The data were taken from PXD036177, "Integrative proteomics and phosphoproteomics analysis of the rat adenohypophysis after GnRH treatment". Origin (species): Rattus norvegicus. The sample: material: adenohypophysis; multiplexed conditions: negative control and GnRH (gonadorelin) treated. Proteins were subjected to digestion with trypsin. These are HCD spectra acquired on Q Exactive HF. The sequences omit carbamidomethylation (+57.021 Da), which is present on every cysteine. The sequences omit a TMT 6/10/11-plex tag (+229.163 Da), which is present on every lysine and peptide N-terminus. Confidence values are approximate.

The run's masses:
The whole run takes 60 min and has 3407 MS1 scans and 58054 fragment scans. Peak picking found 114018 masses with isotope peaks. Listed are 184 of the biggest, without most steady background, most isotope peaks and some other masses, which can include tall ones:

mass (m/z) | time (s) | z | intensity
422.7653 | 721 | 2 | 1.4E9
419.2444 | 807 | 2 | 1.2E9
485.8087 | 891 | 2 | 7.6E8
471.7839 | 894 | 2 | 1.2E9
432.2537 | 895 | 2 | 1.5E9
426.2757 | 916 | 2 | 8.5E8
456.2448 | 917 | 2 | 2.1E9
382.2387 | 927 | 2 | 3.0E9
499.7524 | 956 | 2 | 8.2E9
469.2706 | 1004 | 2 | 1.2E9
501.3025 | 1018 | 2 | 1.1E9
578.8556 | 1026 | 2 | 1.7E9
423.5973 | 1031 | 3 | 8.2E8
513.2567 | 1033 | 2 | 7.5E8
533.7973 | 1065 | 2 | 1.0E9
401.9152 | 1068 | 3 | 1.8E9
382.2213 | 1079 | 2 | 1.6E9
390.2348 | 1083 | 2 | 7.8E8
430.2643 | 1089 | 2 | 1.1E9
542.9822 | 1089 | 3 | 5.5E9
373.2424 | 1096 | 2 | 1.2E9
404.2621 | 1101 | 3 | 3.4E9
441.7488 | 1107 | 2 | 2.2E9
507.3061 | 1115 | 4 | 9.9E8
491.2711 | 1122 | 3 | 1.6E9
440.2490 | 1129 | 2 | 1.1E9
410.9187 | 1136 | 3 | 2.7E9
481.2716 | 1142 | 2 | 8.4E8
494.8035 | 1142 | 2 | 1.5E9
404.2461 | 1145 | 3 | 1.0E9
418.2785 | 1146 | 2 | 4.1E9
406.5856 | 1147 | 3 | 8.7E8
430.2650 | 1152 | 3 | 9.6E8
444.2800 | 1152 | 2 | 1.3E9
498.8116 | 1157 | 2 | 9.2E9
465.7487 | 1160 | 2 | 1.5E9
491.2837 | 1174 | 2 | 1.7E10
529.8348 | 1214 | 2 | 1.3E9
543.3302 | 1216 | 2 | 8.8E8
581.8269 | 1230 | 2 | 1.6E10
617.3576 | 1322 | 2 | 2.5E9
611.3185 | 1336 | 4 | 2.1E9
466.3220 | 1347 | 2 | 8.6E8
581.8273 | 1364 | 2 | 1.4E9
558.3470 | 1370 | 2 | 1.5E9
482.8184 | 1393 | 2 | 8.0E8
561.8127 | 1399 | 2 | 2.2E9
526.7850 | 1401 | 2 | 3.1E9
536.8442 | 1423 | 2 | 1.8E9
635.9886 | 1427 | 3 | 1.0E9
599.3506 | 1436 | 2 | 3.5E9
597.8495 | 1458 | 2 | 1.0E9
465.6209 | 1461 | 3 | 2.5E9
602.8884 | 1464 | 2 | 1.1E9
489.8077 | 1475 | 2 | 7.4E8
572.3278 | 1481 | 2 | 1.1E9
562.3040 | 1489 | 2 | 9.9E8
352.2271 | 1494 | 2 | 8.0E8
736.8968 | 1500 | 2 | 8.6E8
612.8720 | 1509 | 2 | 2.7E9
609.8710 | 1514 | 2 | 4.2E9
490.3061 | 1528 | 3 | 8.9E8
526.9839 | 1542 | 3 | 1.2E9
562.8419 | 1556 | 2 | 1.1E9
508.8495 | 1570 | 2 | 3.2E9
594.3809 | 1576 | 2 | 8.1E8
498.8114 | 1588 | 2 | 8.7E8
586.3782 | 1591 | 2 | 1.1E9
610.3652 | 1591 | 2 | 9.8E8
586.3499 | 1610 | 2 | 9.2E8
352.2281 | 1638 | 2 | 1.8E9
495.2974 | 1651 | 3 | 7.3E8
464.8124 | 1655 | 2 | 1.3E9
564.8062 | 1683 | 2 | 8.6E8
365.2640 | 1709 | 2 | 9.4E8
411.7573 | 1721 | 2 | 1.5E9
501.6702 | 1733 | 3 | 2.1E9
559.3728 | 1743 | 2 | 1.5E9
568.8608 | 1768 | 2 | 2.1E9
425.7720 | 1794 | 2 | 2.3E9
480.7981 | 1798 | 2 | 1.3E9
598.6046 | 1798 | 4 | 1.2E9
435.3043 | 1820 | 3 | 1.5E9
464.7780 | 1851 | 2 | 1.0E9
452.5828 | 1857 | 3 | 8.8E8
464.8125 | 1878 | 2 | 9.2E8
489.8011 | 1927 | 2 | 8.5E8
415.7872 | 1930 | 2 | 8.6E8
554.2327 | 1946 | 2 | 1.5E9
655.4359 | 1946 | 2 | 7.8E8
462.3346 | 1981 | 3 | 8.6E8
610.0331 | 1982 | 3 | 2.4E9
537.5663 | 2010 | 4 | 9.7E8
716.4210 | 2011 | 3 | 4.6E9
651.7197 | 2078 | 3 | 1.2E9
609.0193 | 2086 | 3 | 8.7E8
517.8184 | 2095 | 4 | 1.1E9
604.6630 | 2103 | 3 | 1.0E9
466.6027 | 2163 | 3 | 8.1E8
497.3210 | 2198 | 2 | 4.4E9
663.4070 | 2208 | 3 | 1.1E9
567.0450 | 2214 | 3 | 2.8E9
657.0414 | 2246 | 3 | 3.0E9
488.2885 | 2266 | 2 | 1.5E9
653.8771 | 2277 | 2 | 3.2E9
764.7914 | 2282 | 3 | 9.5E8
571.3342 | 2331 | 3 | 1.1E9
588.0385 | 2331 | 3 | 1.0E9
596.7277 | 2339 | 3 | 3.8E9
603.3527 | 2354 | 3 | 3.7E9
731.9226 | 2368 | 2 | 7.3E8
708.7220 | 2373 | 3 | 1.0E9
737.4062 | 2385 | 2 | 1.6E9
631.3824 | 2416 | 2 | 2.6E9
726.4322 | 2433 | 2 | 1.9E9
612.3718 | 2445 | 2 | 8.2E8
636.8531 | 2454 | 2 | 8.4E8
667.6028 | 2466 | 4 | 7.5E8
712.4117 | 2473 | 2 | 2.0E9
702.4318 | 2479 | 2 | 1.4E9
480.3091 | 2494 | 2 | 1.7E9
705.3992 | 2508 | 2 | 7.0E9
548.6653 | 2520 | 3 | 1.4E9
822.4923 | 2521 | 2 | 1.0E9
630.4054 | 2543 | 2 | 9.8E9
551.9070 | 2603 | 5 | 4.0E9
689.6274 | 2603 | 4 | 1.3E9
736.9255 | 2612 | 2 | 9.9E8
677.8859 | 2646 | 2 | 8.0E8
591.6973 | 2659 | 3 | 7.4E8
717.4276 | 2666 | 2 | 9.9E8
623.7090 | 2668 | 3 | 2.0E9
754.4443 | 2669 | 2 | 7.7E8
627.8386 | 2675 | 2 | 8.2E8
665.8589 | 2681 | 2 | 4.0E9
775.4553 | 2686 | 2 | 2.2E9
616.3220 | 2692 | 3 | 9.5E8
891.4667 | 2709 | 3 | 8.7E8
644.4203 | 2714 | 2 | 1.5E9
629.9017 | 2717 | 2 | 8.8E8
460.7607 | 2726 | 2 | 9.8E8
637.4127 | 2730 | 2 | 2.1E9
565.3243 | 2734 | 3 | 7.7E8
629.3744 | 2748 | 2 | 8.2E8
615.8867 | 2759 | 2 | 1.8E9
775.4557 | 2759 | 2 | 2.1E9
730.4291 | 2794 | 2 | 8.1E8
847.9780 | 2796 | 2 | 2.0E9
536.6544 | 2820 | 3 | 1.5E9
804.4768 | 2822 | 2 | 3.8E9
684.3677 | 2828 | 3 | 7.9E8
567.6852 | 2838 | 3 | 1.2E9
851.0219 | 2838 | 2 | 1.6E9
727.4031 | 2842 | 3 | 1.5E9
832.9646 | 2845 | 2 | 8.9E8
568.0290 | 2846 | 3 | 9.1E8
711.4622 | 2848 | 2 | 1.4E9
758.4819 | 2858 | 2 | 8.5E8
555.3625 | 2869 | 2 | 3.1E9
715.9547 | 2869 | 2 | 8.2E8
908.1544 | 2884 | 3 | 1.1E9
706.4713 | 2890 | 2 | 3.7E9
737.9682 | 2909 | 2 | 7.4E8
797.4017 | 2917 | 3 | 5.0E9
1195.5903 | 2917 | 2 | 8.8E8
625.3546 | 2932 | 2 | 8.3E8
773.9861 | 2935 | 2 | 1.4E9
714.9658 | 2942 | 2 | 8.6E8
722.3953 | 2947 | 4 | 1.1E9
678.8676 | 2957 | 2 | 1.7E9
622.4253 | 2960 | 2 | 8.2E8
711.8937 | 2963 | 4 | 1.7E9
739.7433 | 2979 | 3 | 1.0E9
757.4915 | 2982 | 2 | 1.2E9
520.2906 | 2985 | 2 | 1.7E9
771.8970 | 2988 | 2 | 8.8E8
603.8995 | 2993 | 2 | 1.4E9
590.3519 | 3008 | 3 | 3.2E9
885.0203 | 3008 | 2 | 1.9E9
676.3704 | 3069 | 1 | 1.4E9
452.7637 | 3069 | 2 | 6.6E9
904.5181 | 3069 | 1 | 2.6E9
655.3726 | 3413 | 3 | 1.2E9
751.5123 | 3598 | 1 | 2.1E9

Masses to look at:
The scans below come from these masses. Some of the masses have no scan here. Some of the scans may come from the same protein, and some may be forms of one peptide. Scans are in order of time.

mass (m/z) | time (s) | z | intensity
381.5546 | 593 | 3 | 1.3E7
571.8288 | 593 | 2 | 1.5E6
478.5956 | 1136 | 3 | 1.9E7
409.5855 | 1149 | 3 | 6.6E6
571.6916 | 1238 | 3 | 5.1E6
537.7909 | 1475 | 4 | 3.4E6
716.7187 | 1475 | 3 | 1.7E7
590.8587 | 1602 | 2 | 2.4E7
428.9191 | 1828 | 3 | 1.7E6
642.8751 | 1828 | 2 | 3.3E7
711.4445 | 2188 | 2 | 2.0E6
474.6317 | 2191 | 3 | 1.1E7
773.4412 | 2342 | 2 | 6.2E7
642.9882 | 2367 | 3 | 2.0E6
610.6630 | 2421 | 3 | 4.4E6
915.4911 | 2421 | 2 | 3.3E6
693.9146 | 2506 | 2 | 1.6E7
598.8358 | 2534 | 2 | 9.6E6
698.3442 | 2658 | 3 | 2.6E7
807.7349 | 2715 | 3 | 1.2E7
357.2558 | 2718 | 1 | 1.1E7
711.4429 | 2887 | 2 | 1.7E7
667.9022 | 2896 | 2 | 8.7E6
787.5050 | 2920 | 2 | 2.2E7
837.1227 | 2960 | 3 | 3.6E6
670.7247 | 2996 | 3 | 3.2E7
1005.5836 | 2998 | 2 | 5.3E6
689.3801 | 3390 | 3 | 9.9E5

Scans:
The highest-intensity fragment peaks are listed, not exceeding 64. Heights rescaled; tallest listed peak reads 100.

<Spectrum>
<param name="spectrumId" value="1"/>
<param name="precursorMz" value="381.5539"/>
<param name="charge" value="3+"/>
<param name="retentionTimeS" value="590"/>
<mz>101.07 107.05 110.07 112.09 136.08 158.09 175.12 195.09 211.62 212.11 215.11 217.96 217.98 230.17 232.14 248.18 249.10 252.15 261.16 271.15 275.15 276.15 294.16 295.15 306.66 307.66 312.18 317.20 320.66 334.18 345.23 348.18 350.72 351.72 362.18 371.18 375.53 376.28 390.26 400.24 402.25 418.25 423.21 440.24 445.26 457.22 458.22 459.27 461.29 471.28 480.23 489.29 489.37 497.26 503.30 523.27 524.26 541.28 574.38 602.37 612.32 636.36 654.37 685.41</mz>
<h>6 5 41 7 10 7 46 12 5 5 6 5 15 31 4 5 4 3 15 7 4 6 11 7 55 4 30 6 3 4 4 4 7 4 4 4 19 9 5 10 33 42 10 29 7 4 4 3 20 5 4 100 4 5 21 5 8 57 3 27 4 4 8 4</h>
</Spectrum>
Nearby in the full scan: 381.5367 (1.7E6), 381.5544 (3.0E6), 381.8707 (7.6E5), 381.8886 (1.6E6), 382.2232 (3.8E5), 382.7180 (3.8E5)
Proposed peptides:
1) STALTQHR	99%
From: E3 ubiquitin-protein ligase (Ubr1, D5MTG9)
Peak assignments: {"489.29": "b3", "541.28": "y4", "175.12": "y1", "418.25": "b2", "110.07": "imm(H)", "230.17": "whole tag", "312.18": "y2", "440.24": "y3", "602.37": "b4", "461.29": "a3", "423.21": "y3-NH3", "400.24": "b2-H2O", "654.37": "y5", "524.26": "y4-NH3", "158.09": "y1-NH3", "112.09": "imm(R-NH3)", "295.15": "y2-NH3", "271.15": "y4^2", "317.20": "b1", "101.07": "imm(Q)", "390.26": "a2", "471.28": "b3-H2O", "212.11": "y3-NH3^2", "523.27": "y4-H2O", "636.36": "y5-H2O", "685.41": "b5-H2O", "574.38": "a4"}

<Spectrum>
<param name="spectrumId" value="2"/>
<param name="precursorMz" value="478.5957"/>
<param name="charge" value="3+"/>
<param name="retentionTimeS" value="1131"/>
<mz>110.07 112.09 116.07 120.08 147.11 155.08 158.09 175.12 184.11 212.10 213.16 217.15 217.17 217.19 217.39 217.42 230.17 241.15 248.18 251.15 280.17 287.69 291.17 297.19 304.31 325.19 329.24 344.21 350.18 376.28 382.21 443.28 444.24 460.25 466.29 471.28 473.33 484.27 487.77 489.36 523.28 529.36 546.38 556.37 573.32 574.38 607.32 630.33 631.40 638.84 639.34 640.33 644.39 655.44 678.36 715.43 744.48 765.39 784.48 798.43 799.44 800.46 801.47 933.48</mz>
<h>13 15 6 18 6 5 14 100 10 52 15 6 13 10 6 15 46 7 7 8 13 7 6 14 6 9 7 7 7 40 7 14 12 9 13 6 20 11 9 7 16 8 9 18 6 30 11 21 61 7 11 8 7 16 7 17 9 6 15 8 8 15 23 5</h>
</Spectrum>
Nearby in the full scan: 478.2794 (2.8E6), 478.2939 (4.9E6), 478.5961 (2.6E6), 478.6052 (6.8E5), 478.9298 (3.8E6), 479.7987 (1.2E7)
Proposed peptides:
1) DRPASAFAVDR	99%
From: Basement membrane-specific heparan sulfate proteoglycan core protein (Lama1, D4A409)
Peak assignments: {"175.12": "y1", "230.17": "whole tag", "630.33": "b10^2", "120.08": "imm(F)", "523.28": "b8^2", "112.09": "imm(R-NH3)", "158.09": "y1-NH3", "484.27": "b2-NH3", "607.32": "y5", "460.25": "y4", "487.77": "b7^2", "251.15": "b2^2", "678.36": "y6", "765.39": "y7", "291.17": "b3-NH3^2", "933.48": "y9"}

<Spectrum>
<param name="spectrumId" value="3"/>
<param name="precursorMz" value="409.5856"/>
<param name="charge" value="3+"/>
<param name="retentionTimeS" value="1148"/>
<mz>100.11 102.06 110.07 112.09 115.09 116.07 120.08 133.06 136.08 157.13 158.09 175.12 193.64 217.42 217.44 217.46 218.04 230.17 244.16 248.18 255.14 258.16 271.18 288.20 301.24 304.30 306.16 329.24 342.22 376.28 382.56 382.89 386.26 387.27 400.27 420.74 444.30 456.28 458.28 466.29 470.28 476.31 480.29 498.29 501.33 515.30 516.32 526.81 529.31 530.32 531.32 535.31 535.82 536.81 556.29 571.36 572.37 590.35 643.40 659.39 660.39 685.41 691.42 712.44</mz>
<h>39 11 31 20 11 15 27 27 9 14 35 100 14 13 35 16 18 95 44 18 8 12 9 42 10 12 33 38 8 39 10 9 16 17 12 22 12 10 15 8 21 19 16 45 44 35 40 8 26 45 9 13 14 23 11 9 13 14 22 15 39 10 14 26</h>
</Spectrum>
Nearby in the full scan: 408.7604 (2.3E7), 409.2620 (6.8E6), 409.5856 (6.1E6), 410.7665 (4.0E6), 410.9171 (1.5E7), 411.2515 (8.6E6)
Proposed peptides:
1) REPVEVLR	99%
From: Similar to 5730420B22Rik protein (Predicted) (Txndc16, A6KDZ1)
Peak assignments: {"175.12": "y1", "230.17": "whole tag", "498.29": "b2-NH3", "288.20": "y2", "516.32": "y4", "158.09": "y1-NH3", "712.44": "y6", "420.74": "b5^2", "470.28": "b6^2", "112.09": "imm(R-NH3)", "387.27": "y3", "193.64": "b1^2", "258.16": "b2^2", "102.06": "imm(E)", "271.18": "y2-NH3"}

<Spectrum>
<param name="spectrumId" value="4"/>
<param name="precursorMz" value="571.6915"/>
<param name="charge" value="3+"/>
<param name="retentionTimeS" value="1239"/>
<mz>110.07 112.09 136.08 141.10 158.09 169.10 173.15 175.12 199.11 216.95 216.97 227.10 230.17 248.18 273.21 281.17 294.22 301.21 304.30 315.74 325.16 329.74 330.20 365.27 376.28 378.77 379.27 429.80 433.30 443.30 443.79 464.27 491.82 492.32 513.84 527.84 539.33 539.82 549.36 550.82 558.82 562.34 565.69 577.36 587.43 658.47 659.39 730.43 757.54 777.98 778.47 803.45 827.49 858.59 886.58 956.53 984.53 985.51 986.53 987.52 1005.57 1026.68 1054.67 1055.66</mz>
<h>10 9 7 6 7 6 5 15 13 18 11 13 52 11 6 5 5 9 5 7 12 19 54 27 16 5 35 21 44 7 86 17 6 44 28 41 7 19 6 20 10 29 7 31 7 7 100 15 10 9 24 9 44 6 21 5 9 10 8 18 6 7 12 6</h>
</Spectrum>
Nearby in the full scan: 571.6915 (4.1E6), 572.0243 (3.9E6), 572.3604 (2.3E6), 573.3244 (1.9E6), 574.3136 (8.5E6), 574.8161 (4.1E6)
Proposed peptides:
1) KAVEPAPEGK	99%
From: Basement membrane-specific heparan sulfate proteoglycan core protein (Lama1, D4A409)
Peak assignments: {"659.39": "y4", "443.79": "b4^2", "330.20": "y4^2", "230.17": "whole tag", "433.30": "y2", "492.32": "b5^2", "827.49": "y6", "527.84": "b6^2", "379.27": "b3^2", "562.34": "y3", "886.58": "b4", "329.74": "b2^2", "376.28": "y1", "730.43": "y5", "227.10": "int EP", "199.11": "int EP-CO", "1054.67": "b6", "757.54": "b3", "565.69": "precursor-H2O^3", "587.43": "b1", "658.47": "b2", "1026.68": "a6", "169.10": "int PA", "141.10": "int PA-CO", "858.59": "a4", "956.53": "y7", "294.22": "b1^2"}

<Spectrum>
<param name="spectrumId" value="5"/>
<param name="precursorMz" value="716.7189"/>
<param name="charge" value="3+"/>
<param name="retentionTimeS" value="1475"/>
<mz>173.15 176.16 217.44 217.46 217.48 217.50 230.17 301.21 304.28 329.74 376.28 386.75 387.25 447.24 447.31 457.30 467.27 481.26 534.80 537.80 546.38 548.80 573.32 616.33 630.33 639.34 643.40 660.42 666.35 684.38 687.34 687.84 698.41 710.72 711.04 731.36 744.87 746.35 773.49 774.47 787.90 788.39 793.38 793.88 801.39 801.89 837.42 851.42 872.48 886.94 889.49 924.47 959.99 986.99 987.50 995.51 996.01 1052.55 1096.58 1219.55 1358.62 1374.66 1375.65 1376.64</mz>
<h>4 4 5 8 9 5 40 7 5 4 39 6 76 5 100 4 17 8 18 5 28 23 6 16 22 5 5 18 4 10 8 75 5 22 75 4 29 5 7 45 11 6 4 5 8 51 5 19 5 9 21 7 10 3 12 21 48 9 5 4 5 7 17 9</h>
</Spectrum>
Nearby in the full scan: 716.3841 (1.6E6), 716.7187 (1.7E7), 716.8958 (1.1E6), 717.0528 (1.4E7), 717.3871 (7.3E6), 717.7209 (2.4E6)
Proposed peptides:
1) AKDCYYDNNVAK	99%
From: Basement membrane-specific heparan sulfate proteoglycan core protein (Lama1, D4A409)
Peak assignments: {"447.31": "y2", "387.25": "b3^2", "687.84": "b7^2", "711.04": "precursor-NH3^3", "801.89": "b9^2", "774.47": "y5", "230.17": "whole tag", "376.28": "y1", "744.87": "b8^2", "546.38": "y3", "548.80": "b5^2", "710.72": "precursor-H2O^3", "630.33": "b6^2", "889.49": "y6", "851.42": "b10^2", "660.42": "y4", "467.27": "b4^2", "1375.65": "y9", "1052.55": "y7", "886.94": "b11^2", "1374.66": "b7", "301.21": "b1", "773.49": "b3", "924.47": "y11^2", "643.40": "y4-NH3", "1358.62": "y9-NH3", "1096.58": "b5", "872.48": "y6-NH3", "793.88": "b9-NH3^2 iso1", "329.74": "b2^2", "793.38": "b9-NH3^2"}

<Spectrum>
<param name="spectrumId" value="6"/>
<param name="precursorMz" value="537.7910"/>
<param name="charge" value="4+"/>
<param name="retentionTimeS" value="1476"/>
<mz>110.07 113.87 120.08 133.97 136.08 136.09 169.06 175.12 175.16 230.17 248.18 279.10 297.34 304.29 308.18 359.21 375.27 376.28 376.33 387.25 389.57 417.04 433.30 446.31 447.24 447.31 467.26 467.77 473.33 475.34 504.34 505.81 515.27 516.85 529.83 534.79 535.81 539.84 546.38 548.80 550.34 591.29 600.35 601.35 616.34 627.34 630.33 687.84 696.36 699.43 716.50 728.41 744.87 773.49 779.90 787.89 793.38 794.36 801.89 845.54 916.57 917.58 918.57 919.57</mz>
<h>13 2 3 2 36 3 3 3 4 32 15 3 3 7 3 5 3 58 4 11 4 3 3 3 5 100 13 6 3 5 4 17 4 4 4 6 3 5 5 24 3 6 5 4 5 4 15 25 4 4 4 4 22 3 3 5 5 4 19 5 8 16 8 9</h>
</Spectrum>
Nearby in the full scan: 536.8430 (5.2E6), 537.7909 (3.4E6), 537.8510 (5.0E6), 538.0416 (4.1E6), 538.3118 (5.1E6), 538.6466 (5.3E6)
The same neutral mass as scan 5, at another charge and at about the same time. The peaks in common include scan 5's b5^2, b6^2, b7^2, b8^2, b9^2, y1, y2 and y3.
Proposed peptides:
1) AKDCYYDNNVAK	99%
From: Basement membrane-specific heparan sulfate proteoglycan core protein (Lama1, D4A409)
Peak assignments: {"447.31": "y2", "376.28": "y1", "136.08": "imm(Y)", "230.17": "whole tag", "687.84": "b7^2", "548.80": "b5^2", "744.87": "b8^2", "801.89": "b9^2", "630.33": "b6^2", "467.26": "b4^2", "387.25": "b3^2", "793.38": "b9-NH3^2", "546.38": "y3", "773.49": "b3", "279.10": "int YD"}

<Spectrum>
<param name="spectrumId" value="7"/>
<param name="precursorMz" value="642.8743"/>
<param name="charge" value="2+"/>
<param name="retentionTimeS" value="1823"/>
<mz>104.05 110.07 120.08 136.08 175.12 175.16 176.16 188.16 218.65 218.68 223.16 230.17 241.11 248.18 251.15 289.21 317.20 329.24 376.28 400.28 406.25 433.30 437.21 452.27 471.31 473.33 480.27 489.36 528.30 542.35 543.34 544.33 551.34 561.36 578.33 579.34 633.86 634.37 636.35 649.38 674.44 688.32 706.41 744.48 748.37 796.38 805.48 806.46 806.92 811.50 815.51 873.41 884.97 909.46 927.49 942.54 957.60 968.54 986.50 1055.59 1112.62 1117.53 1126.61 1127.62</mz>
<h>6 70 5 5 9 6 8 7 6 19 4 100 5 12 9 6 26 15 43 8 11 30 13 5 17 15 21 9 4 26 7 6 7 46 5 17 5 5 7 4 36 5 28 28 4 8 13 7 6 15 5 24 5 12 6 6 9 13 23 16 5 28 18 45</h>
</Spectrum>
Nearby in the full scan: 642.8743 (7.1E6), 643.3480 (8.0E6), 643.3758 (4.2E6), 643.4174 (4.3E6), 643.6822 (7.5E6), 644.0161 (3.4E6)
Proposed peptides:
1) SYVGCIK	99%
From: Basement membrane-specific heparan sulfate proteoglycan core protein (Lama1, D4A409)
Peak assignments: {"230.17": "whole tag", "376.28": "y1", "706.41": "y4", "317.20": "b1", "480.27": "b2", "579.34": "b3", "968.54": "y6", "805.48": "y5", "909.46": "b6", "489.36": "y2", "796.38": "b5", "551.34": "a3", "636.35": "b4", "289.21": "a1", "633.86": "precursor-H2O^2", "452.27": "a2", "136.08": "imm(Y)"}
Looks chimeric with: VAAAPGTLK/2 at m/z 643.42, with b2 400.28, b3 471.31, b4 542.35, y5 744.48, y8 957.60

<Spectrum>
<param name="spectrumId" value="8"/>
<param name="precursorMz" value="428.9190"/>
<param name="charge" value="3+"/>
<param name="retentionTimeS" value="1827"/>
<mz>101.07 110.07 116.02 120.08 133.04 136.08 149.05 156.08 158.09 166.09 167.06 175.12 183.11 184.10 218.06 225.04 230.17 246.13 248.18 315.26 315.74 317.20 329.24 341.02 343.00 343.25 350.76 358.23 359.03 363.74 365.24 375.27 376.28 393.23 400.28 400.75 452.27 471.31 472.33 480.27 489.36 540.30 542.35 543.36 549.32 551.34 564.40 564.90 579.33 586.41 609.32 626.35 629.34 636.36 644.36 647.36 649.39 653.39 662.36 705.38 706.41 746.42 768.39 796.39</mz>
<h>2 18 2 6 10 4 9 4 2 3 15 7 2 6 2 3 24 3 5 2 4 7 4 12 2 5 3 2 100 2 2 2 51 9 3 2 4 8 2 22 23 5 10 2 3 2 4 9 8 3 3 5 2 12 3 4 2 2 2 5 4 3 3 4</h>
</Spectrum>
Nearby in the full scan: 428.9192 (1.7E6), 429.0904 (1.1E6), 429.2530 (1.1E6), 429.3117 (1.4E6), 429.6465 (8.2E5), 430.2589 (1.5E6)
Same neutral mass as scan 7, at another charge and at about the same time. Shared peaks include scan 7's b1, b2, b3, b4, b5, y1 and y2.
Proposed peptides:
1) SYVGCIK	99%
From: Basement membrane-specific heparan sulfate proteoglycan core protein (Lama1, D4A409)
Peak assignments: {"376.28": "y1", "230.17": "whole tag", "489.36": "y2", "480.27": "b2", "636.36": "b4", "133.04": "imm(C(cam))", "579.33": "b3", "317.20": "b1", "796.39": "b5", "136.08": "imm(Y)", "452.27": "a2", "768.39": "a5", "551.34": "a3", "472.33": "y2-NH3", "649.39": "y3"}

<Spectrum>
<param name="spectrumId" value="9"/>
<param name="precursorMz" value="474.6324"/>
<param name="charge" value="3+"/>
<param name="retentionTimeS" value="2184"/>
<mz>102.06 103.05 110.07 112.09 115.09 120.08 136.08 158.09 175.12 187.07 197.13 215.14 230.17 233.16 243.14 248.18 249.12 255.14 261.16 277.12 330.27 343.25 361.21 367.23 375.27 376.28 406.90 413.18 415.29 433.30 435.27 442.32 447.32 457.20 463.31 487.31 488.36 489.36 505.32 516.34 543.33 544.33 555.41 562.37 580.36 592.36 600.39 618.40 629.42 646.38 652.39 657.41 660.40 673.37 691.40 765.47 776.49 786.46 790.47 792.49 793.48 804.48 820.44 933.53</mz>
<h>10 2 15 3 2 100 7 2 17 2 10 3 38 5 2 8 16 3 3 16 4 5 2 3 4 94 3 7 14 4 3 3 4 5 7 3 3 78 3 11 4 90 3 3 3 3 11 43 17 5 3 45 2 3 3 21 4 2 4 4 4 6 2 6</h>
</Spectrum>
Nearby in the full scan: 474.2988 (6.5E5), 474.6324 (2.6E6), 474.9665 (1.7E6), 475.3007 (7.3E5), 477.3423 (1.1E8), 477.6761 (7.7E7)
Proposed peptides:
1) ISNFLLEK	99%
From: Unconventional myosin-Ie (Myo1e, Q63356)
Peak assignments: {"120.08": "imm(F)", "376.28": "y1", "544.33": "b3", "618.40": "y3", "230.17": "whole tag", "600.39": "y3-H2O", "516.34": "a3", "102.06": "imm(E)", "804.48": "b5", "343.25": "b1", "233.16": "int FL-CO", "776.49": "a5", "487.31": "y2-H2O", "691.40": "b4", "261.16": "int FL", "505.32": "y2", "786.46": "b5-H2O"}

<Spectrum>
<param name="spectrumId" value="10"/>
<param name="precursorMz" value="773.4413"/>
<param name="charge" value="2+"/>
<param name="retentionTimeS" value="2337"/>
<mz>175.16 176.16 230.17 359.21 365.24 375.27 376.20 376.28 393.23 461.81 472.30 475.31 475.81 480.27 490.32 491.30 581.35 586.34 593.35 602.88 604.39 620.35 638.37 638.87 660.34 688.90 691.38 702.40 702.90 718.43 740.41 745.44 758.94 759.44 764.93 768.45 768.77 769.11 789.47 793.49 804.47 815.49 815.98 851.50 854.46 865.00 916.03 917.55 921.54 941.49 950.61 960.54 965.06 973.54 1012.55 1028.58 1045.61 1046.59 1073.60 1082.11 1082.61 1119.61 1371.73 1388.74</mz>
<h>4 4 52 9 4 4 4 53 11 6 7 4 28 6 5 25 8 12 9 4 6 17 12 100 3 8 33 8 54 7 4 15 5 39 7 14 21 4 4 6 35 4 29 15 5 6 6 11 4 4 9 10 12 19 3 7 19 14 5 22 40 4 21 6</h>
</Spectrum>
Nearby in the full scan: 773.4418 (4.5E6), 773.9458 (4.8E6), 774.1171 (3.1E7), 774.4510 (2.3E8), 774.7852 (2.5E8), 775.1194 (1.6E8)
Proposed peptides: unidentified

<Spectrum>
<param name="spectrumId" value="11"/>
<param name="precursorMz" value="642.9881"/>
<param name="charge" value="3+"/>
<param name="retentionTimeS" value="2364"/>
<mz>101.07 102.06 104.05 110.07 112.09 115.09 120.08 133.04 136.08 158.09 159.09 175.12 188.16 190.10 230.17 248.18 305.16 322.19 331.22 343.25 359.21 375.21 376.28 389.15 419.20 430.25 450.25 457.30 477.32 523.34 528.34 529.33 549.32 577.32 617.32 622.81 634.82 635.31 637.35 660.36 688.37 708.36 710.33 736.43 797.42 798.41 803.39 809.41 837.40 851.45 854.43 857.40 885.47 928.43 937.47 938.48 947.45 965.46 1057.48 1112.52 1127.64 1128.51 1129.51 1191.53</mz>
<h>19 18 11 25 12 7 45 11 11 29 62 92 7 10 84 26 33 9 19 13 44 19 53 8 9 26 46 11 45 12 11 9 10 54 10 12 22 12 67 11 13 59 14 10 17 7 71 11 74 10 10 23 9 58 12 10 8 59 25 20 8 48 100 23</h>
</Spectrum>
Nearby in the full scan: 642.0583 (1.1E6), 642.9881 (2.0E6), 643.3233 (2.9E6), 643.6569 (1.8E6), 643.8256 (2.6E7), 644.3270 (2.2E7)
Proposed peptides:
1) INCADWSDVCTK	99%
From: Similar to 5730420B22Rik protein (Predicted) (Txndc16, A6KDZ1)
Peak assignments: {"230.17": "whole tag", "803.39": "b5", "637.35": "y3", "159.09": "imm(W)", "376.28": "y1", "477.32": "y2", "1191.53": "b8", "343.25": "b1", "688.37": "b4", "457.30": "b2", "133.04": "imm(C(cam))", "851.45": "y5", "617.32": "b3", "736.43": "y4", "938.48": "y6", "389.15": "int DWS"}

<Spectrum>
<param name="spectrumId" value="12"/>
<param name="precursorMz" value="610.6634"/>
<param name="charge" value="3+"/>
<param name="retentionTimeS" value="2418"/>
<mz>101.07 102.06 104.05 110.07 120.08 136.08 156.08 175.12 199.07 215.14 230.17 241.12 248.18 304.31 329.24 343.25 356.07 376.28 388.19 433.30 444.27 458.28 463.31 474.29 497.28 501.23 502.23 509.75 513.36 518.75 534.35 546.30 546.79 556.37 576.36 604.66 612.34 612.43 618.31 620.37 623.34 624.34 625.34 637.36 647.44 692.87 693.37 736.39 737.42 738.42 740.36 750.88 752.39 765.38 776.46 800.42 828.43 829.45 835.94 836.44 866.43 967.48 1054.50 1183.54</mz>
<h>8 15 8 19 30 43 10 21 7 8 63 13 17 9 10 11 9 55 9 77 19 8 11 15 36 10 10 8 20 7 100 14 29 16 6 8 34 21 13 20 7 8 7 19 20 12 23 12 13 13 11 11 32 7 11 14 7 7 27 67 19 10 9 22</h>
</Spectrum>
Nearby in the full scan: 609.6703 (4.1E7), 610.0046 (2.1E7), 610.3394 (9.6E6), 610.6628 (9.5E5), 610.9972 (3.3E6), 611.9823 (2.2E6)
Proposed peptides:
1) LMYDNTSEITGK	99%
From: E3 ubiquitin-protein ligase (Ubr1, D5MTG9)
Peak assignments: {"534.35": "y3", "433.30": "y2", "230.17": "whole tag", "376.28": "y1", "136.08": "imm(Y)", "752.39": "b4", "1183.54": "b8", "647.44": "y4", "637.36": "b3", "866.43": "b5", "474.29": "b2", "102.06": "imm(E)", "776.46": "y5", "343.25": "b1", "967.48": "b6", "1054.50": "b7", "604.66": "precursor-H2O^3", "104.05": "imm(M)"}

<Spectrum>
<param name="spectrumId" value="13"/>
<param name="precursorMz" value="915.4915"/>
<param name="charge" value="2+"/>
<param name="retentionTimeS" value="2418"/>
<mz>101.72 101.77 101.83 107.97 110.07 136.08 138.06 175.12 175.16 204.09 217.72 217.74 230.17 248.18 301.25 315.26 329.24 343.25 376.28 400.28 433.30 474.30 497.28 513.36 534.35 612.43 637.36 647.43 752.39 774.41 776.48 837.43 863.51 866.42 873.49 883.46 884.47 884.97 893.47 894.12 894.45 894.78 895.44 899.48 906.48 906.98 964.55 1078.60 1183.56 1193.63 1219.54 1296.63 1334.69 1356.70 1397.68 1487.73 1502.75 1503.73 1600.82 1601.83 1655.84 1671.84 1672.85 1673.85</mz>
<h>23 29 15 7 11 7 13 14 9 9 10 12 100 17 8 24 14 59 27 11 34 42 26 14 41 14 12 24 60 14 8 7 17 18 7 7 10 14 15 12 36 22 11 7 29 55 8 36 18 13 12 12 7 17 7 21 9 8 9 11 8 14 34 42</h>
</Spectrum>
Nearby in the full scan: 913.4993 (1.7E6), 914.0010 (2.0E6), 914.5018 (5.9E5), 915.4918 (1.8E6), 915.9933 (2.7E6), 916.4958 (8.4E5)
The same neutral mass as scan 12, at another charge and at about the same time. Recurring here: that scan's b3, b4, b5, b8, y1, y2, y3 and y4.
Proposed peptides:
1) LMYDNTSEITGK	99%
From: E3 ubiquitin-protein ligase (Ubr1, D5MTG9)
Peak assignments: {"230.17": "whole tag", "752.39": "b4", "343.25": "b1", "906.98": "precursor-NH3^2", "474.30": "b2", "534.35": "y3", "1078.60": "y8", "433.30": "y2", "906.48": "precursor-H2O^2", "376.28": "y1", "647.43": "y4", "315.26": "a1", "1487.73": "y11", "1183.56": "b8", "866.42": "b5", "863.51": "y6", "1193.63": "y9", "637.36": "b3", "1296.63": "b9", "964.55": "y7", "1397.68": "b10", "136.08": "imm(Y)"}

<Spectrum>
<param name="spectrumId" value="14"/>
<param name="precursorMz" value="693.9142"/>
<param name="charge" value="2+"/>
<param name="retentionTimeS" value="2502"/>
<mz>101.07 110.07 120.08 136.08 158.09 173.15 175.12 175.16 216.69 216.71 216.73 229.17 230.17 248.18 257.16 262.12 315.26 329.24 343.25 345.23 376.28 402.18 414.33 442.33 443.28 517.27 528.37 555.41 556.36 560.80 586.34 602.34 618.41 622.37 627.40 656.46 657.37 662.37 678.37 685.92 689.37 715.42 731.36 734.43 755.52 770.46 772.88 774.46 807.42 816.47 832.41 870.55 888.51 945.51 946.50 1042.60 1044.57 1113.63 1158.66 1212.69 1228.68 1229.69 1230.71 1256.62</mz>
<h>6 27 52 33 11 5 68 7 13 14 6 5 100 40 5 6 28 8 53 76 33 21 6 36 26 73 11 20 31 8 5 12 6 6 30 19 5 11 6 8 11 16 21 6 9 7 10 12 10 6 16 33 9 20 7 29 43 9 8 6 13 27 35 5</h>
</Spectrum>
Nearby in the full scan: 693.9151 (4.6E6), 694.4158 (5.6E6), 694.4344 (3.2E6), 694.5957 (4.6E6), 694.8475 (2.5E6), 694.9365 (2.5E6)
Proposed peptides:
1) IVLTVDGDAVR	99%
From: Basement membrane-specific heparan sulfate proteoglycan core protein (Lama1, D4A409)
Peak assignments: {"230.17": "whole tag", "345.23": "y3", "517.27": "y5", "175.12": "y1", "343.25": "b1", "1044.57": "y10", "442.33": "b2", "870.55": "b6", "1042.60": "b8", "315.26": "a1", "731.36": "y7", "945.51": "y9", "555.41": "b3", "656.46": "b4", "832.41": "y8", "158.09": "y1-NH3", "1113.63": "b9", "755.52": "b5", "414.33": "a2", "257.16": "y2-NH3"}

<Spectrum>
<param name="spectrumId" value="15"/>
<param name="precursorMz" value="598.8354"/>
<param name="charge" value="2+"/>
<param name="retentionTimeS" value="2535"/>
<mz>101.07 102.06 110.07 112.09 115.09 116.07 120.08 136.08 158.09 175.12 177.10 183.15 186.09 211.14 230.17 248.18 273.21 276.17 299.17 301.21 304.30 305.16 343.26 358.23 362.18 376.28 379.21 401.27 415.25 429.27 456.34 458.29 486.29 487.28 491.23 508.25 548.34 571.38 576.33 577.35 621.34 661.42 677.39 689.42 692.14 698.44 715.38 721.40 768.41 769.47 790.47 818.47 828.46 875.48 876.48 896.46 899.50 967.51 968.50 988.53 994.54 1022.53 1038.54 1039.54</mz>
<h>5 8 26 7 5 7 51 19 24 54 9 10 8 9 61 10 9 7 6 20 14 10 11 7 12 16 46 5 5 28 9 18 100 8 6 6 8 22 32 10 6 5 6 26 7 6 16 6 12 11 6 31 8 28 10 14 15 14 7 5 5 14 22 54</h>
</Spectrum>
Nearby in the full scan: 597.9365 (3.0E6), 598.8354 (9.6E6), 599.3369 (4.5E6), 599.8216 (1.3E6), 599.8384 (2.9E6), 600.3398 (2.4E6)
Proposed peptides:
1) AQFLEGFR	99%
From: E3 ubiquitin-protein ligase (Ubr1, D5MTG9)
Peak assignments: {"230.17": "whole tag", "175.12": "y1", "120.08": "imm(F)", "379.21": "y3", "576.33": "b3", "818.47": "b5", "429.27": "b2", "875.48": "b6", "689.42": "b4", "158.09": "y1-NH3", "301.21": "b1", "896.46": "y7", "768.41": "y6", "362.18": "y3-NH3", "305.16": "y2-NH3", "273.21": "a1", "102.06": "imm(E)", "548.34": "a3", "112.09": "imm(R-NH3)", "508.25": "y4", "790.47": "a5", "491.23": "y4-NH3", "621.34": "y5", "401.27": "a2", "101.07": "imm(Q)", "661.42": "a4"}

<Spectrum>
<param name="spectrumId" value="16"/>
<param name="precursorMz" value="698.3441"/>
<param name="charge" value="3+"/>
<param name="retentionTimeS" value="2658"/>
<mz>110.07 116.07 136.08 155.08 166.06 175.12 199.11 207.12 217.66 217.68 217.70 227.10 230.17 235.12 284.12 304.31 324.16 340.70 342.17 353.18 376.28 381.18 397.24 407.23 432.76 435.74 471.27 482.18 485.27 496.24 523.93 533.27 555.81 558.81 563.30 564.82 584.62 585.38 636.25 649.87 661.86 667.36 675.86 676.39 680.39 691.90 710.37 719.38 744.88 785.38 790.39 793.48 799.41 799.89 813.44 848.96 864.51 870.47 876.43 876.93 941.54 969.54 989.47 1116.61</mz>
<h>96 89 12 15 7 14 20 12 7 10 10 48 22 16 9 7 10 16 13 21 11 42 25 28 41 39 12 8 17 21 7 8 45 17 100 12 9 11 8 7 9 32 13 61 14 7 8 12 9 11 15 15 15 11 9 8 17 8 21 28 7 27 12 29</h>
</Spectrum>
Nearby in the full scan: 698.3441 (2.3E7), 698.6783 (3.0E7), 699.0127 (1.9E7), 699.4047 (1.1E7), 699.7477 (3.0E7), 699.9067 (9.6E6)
Proposed peptides:
1) AFDLHGVFPHSCPGPEP	99%
From: Basement membrane-specific heparan sulfate proteoglycan core protein (Lama1, D4A409)
Peak assignments: {"563.30": "b3", "110.07": "imm(H)", "116.07": "y1", "676.39": "b4", "227.10": "y2-H2O", "381.18": "y4-H2O", "435.74": "b6^2", "1116.61": "b8", "876.93": "b14^2 iso1", "407.23": "b5^2", "969.54": "b7", "230.17": "whole tag", "496.24": "y5", "876.43": "b14^2", "558.81": "b8^2", "485.27": "b7^2", "235.12": "int PH", "790.39": "b12-H2O^2", "155.08": "int PG", "799.41": "b12^2", "675.86": "b10^2", "342.17": "y3", "207.12": "int PH-CO", "989.47": "b16^2", "719.38": "b11^2", "324.16": "y3-H2O", "813.44": "b5", "284.12": "int GPE", "710.37": "b11-H2O^2", "482.18": "int PHSC", "870.47": "b6", "941.54": "a7"}

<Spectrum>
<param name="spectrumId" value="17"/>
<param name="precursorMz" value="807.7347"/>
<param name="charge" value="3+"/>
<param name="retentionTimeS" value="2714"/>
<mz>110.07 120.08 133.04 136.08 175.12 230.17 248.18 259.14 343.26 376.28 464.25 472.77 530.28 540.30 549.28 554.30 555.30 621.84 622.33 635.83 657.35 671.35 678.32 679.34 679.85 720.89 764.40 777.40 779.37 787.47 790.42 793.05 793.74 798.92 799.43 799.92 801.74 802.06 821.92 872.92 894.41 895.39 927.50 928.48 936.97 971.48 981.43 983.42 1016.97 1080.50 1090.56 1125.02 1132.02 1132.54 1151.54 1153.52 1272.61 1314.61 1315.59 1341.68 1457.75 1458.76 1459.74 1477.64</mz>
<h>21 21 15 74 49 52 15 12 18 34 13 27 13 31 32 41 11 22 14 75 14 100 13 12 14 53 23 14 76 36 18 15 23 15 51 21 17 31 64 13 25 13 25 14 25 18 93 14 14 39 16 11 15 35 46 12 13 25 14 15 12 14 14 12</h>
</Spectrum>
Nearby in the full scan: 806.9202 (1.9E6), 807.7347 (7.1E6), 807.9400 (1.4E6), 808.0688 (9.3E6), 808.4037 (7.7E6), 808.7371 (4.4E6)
Proposed peptides:
1) FRPWQYYAVSDTECLTR	99%
From: Basement membrane-specific heparan sulfate proteoglycan core protein (Lama1, D4A409)
Peak assignments: {"671.35": "b8^2", "981.43": "y8", "779.37": "y6", "635.83": "b7^2", "136.08": "imm(Y)", "821.92": "b11^2", "720.89": "b9^2", "230.17": "whole tag", "175.12": "y1", "1151.54": "y10", "554.30": "b6^2", "1080.50": "y9", "549.28": "y4", "802.06": "precursor-NH3^3", "472.77": "b5^2", "936.97": "b13^2", "927.50": "b5-NH3", "1314.61": "y11", "894.41": "y7", "764.40": "b10^2", "120.08": "imm(F)", "801.74": "precursor-H2O^3", "1090.56": "b6-NH3", "133.04": "imm(C(cam))", "1016.97": "b14^2", "464.25": "b5-NH3^2", "678.32": "y5", "259.14": "y2-NH3"}

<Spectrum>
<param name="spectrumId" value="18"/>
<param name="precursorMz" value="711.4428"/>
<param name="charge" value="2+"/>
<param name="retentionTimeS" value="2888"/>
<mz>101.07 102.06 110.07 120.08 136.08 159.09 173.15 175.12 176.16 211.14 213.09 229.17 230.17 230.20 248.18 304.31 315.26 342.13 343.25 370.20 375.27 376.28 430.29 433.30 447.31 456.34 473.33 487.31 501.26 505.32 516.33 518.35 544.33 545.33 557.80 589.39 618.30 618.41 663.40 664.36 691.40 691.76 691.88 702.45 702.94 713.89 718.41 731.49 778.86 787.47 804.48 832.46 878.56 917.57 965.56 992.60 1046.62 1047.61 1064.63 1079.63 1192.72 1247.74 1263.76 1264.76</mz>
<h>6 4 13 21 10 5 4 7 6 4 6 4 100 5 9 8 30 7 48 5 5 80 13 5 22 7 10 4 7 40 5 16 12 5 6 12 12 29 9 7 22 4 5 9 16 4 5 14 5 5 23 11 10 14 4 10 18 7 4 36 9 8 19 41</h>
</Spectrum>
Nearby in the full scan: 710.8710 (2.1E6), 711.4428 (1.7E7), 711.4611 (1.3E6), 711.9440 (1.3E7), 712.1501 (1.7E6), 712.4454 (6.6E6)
Same neutral mass as scan 9, in a different charge state, but 12 min later. The peaks in common include scan 9's b1, b3, b4, b5, y1, y2 and y3.
Proposed peptides:
1) ISNFLLEK	99%
From: Unconventional myosin-Ie (Myo1e, Q63356)
Peak assignments: {"230.17": "whole tag", "376.28": "y1", "343.25": "b1", "505.32": "y2", "1079.63": "y7", "315.26": "a1", "618.41": "y3", "804.48": "b5", "691.40": "b4", "120.08": "imm(F)", "1046.62": "b7", "702.94": "precursor-NH3^2", "917.57": "b6", "731.49": "y4", "430.29": "b2", "544.33": "b3", "878.56": "y5", "992.60": "y6", "663.40": "a4", "787.47": "b5-NH3", "487.31": "y2-H2O", "102.06": "imm(E)"}

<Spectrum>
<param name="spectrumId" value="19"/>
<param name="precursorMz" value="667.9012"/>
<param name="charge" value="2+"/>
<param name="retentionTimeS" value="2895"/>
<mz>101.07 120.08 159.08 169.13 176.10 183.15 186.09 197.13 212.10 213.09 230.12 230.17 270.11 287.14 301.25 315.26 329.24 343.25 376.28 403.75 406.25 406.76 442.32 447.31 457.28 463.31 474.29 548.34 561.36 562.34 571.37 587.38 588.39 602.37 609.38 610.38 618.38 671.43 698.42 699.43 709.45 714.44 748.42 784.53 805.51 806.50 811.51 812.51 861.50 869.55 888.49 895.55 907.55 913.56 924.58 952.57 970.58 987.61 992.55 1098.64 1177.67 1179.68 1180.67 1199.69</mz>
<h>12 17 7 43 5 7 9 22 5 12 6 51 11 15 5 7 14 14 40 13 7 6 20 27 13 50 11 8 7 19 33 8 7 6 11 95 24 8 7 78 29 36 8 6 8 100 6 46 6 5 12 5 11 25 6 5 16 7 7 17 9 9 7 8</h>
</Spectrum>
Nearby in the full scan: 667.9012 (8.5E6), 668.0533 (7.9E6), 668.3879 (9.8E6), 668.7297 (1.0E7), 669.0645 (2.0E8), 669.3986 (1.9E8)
Proposed peptides:
1) LMLWDAK	90%
From: E3 ubiquitin-protein ligase (Ubr1, D5MTG9)
Peak assignments: {"230.17": "whole tag", "376.28": "y1", "447.31": "y2", "562.34": "y3", "343.25": "b1", "888.49": "b5", "474.29": "b2", "748.42": "y4", "587.38": "b3", "315.26": "a1", "992.55": "y6", "861.50": "y5"}

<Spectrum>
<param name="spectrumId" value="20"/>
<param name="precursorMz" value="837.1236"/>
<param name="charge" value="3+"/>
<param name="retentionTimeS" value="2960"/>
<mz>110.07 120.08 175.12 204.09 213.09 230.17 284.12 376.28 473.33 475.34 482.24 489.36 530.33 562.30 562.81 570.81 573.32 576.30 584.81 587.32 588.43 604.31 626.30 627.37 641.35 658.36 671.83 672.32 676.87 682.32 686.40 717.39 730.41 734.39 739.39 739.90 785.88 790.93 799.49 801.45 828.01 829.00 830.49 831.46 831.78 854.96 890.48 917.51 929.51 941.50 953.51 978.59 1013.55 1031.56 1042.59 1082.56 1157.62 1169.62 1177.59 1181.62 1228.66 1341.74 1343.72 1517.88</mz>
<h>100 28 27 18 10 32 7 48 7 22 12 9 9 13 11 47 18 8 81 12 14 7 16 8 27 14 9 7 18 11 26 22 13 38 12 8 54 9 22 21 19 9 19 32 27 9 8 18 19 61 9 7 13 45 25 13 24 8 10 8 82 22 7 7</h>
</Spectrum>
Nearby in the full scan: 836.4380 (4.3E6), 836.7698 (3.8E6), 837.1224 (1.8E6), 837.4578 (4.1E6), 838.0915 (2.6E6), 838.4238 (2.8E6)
Proposed peptides:
1) EASSLLSNHIADLQAAEELLR	99%
From: Basement membrane-specific heparan sulfate proteoglycan core protein (Lama1, D4A409)
Peak assignments: {"110.07": "imm(H)", "1228.66": "y11", "584.81": "b9^2", "1031.56": "b8", "734.39": "b12^2", "230.17": "whole tag", "641.35": "b10^2", "175.12": "y1", "1042.59": "y9", "1157.62": "y10", "1341.74": "y12", "801.45": "y7", "830.49": "b6", "929.51": "y8", "917.51": "b7", "676.87": "b11^2", "1013.55": "b8-H2O", "730.41": "y6", "790.93": "b13^2", "854.96": "b14^2", "530.33": "y4", "739.90": "y13^2", "576.30": "b9-NH3^2", "890.48": "b15^2", "604.31": "b4"}

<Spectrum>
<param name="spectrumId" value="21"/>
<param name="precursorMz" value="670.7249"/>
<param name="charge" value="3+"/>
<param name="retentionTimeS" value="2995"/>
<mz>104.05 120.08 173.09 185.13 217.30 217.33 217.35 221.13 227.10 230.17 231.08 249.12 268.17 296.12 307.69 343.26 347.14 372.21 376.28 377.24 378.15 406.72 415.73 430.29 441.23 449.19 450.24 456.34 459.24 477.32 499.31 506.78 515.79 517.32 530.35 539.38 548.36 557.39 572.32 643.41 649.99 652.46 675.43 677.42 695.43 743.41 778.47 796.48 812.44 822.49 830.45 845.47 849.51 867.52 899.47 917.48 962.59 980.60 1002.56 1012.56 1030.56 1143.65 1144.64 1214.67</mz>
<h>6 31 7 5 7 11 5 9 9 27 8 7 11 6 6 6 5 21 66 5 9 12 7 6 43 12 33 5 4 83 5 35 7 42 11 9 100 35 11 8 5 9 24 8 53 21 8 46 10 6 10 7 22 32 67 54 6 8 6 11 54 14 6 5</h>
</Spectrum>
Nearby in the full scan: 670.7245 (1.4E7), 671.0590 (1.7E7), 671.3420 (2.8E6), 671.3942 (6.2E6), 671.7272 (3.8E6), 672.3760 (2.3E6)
Proposed peptides:
1) SLSPESSLLATFATK	99%
From: Basement membrane-specific heparan sulfate proteoglycan core protein (Lama1, D4A409)
Peak assignments: {"548.36": "y3", "477.32": "y2", "899.47": "b7-H2O", "376.28": "y1", "1030.56": "b8", "917.48": "b7", "695.43": "y4", "796.48": "y5", "517.32": "b3", "867.52": "y6", "120.08": "imm(F)", "230.17": "whole tag", "849.51": "y6-H2O", "743.41": "b5", "1143.65": "b9", "530.35": "y3-H2O", "1012.56": "b8-H2O", "812.44": "b6-H2O", "830.45": "b6", "227.10": "int PE", "221.13": "int TF-CO", "980.60": "y7", "677.42": "y4-H2O", "778.47": "y5-H2O", "249.12": "int TF", "173.09": "int AT", "1002.56": "a8", "430.29": "b2", "962.59": "y7-H2O", "499.31": "b3-H2O", "185.13": "int LA"}

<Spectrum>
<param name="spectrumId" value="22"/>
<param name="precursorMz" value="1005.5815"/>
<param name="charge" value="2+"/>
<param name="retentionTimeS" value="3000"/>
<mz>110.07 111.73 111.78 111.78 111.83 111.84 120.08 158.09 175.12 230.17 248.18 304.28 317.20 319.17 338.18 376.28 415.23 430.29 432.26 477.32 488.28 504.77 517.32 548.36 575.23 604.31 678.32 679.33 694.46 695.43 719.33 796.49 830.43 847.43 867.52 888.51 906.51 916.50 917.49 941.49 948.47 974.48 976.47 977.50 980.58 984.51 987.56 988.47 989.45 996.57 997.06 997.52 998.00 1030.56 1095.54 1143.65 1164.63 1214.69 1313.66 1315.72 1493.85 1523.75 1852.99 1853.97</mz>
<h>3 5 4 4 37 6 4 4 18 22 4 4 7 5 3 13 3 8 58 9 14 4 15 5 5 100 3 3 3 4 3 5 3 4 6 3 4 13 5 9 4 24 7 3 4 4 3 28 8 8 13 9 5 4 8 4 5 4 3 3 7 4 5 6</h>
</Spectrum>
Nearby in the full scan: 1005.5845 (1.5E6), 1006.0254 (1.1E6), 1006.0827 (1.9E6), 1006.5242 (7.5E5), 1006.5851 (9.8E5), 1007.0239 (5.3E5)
The same neutral mass as scan 21, at another charge and at about the same time. The peaks in common include that scan's b8, b9, y1, y2, y3, y4, y5 and y6.
Proposed peptides:
1) SLSPESSLLATFATK	99%
From: Basement membrane-specific heparan sulfate proteoglycan core protein (Lama1, D4A409)
Peak assignments: {"230.17": "whole tag", "517.32": "b3", "997.06": "precursor-NH3^2", "376.28": "y1", "477.32": "y2", "996.57": "precursor-H2O^2", "430.29": "b2", "317.20": "b1", "1493.85": "y12", "867.52": "y6", "548.36": "y3", "917.49": "b7", "796.49": "y5", "695.43": "y4", "1143.65": "b9", "1030.56": "b8", "1214.69": "b10", "120.08": "imm(F)", "1315.72": "b11"}

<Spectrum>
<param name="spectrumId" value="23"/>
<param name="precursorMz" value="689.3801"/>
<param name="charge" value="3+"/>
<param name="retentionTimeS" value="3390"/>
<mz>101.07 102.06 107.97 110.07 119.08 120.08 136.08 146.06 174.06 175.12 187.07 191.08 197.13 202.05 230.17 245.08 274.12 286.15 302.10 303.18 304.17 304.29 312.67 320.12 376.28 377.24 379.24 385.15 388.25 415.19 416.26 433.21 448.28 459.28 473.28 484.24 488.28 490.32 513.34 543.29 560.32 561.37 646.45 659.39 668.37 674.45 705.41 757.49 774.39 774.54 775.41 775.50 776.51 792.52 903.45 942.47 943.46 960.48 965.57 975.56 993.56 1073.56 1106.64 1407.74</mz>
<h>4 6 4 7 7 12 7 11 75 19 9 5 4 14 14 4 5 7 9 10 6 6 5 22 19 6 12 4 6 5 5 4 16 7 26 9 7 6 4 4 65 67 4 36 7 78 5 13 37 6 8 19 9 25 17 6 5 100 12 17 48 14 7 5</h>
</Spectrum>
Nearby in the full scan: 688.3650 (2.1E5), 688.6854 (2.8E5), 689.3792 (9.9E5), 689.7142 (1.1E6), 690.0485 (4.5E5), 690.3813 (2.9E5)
Proposed peptides:
1) FALITW[+31.9898]IGEDVSGLQR	90%
From: Coactosin-like protein (Cotl1, B0BNA5)
Peak assignments: {"960.48": "y9", "674.45": "b4", "561.37": "b3", "560.32": "y5", "993.56": "b6", "659.39": "y6", "473.28": "y4", "320.12": "int TW[+31.9898]", "175.12": "y1", "775.50": "b5", "903.45": "y8", "975.56": "b6-H2O", "448.28": "b2", "1073.56": "y10", "230.17": "whole tag", "965.57": "a6", "120.08": "imm(F)", "303.18": "y2", "302.10": "int GED", "187.07": "int GE", "1106.64": "b7", "286.15": "y2-NH3", "942.47": "y9-H2O", "102.06": "imm(E)", "377.24": "b1", "943.46": "y9-NH3", "1407.74": "b10", "416.26": "y3", "433.21": "int ITW[+31.9898]", "245.08": "int ED", "101.07": "imm(Q)", "543.29": "y5-NH3", "646.45": "a4"}

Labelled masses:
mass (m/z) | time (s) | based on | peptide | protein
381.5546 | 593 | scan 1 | STALTQHR | Ubr1
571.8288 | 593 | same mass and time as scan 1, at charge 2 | STALTQHR | Ubr1
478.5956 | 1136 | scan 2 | DRPASAFAVDR | Lama1
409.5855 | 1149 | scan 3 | REPVEVLR | Txndc16
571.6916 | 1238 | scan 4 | KAVEPAPEGK | Lama1
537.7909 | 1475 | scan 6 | AKDCYYDNNVAK | Lama1
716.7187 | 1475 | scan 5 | AKDCYYDNNVAK | Lama1
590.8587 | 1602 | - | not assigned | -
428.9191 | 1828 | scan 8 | SYVGCIK | Lama1
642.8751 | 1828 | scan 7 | SYVGCIK | Lama1
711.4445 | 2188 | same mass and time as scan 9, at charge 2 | ISNFLLEK | Myo1e
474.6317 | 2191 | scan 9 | ISNFLLEK | Myo1e
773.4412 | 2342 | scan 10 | not assigned | -
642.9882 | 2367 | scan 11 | INCADWSDVCTK | Txndc16
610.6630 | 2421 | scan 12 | LMYDNTSEITGK | Ubr1
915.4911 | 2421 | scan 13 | LMYDNTSEITGK | Ubr1
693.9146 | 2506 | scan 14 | IVLTVDGDAVR | Lama1
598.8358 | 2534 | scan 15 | AQFLEGFR | Ubr1
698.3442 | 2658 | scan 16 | AFDLHGVFPHSCPGPEP | Lama1
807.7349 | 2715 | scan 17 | FRPWQYYAVSDTECLTR | Lama1
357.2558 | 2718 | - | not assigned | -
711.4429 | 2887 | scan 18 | ISNFLLEK | Myo1e
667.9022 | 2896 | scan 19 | LMLWDAK | Ubr1
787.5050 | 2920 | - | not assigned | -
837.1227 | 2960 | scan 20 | EASSLLSNHIADLQAAEELLR | Lama1
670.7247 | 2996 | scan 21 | SLSPESSLLATFATK | Lama1
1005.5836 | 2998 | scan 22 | SLSPESSLLATFATK | Lama1
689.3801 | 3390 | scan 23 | FALITW[+31.9898]IGEDVSGLQR | Cotl1

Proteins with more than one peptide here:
- Scans 1, 12, 13, 15 and 19: 4 peptides of E3 ubiquitin-protein ligase (Ubr1, D5MTG9). These scans cover residues 355-361, 496-503, 1053-1064 and 1126-1133 of its 1757 residues.
- Scans 2, 4, 5, 6, 7, 8, 14, 16, 17, 20, 21 and 22: 9 peptides of Basement membrane-specific heparan sulfate proteoglycan core protein (Lama1, D4A409). These scans cover residues 153-169, 340-351, 1352-1361, 1756-1776, 2460-2466, 2510-2524, 2882-2892, 2997-3007 and 3067-3083 of its 3083 residues.
- Scans 3 and 11: 2 peptides of Similar to 5730420B22Rik protein (Predicted) (Txndc16, A6KDZ1). These scans cover residues 482-493 and 823-830 of its 853 residues.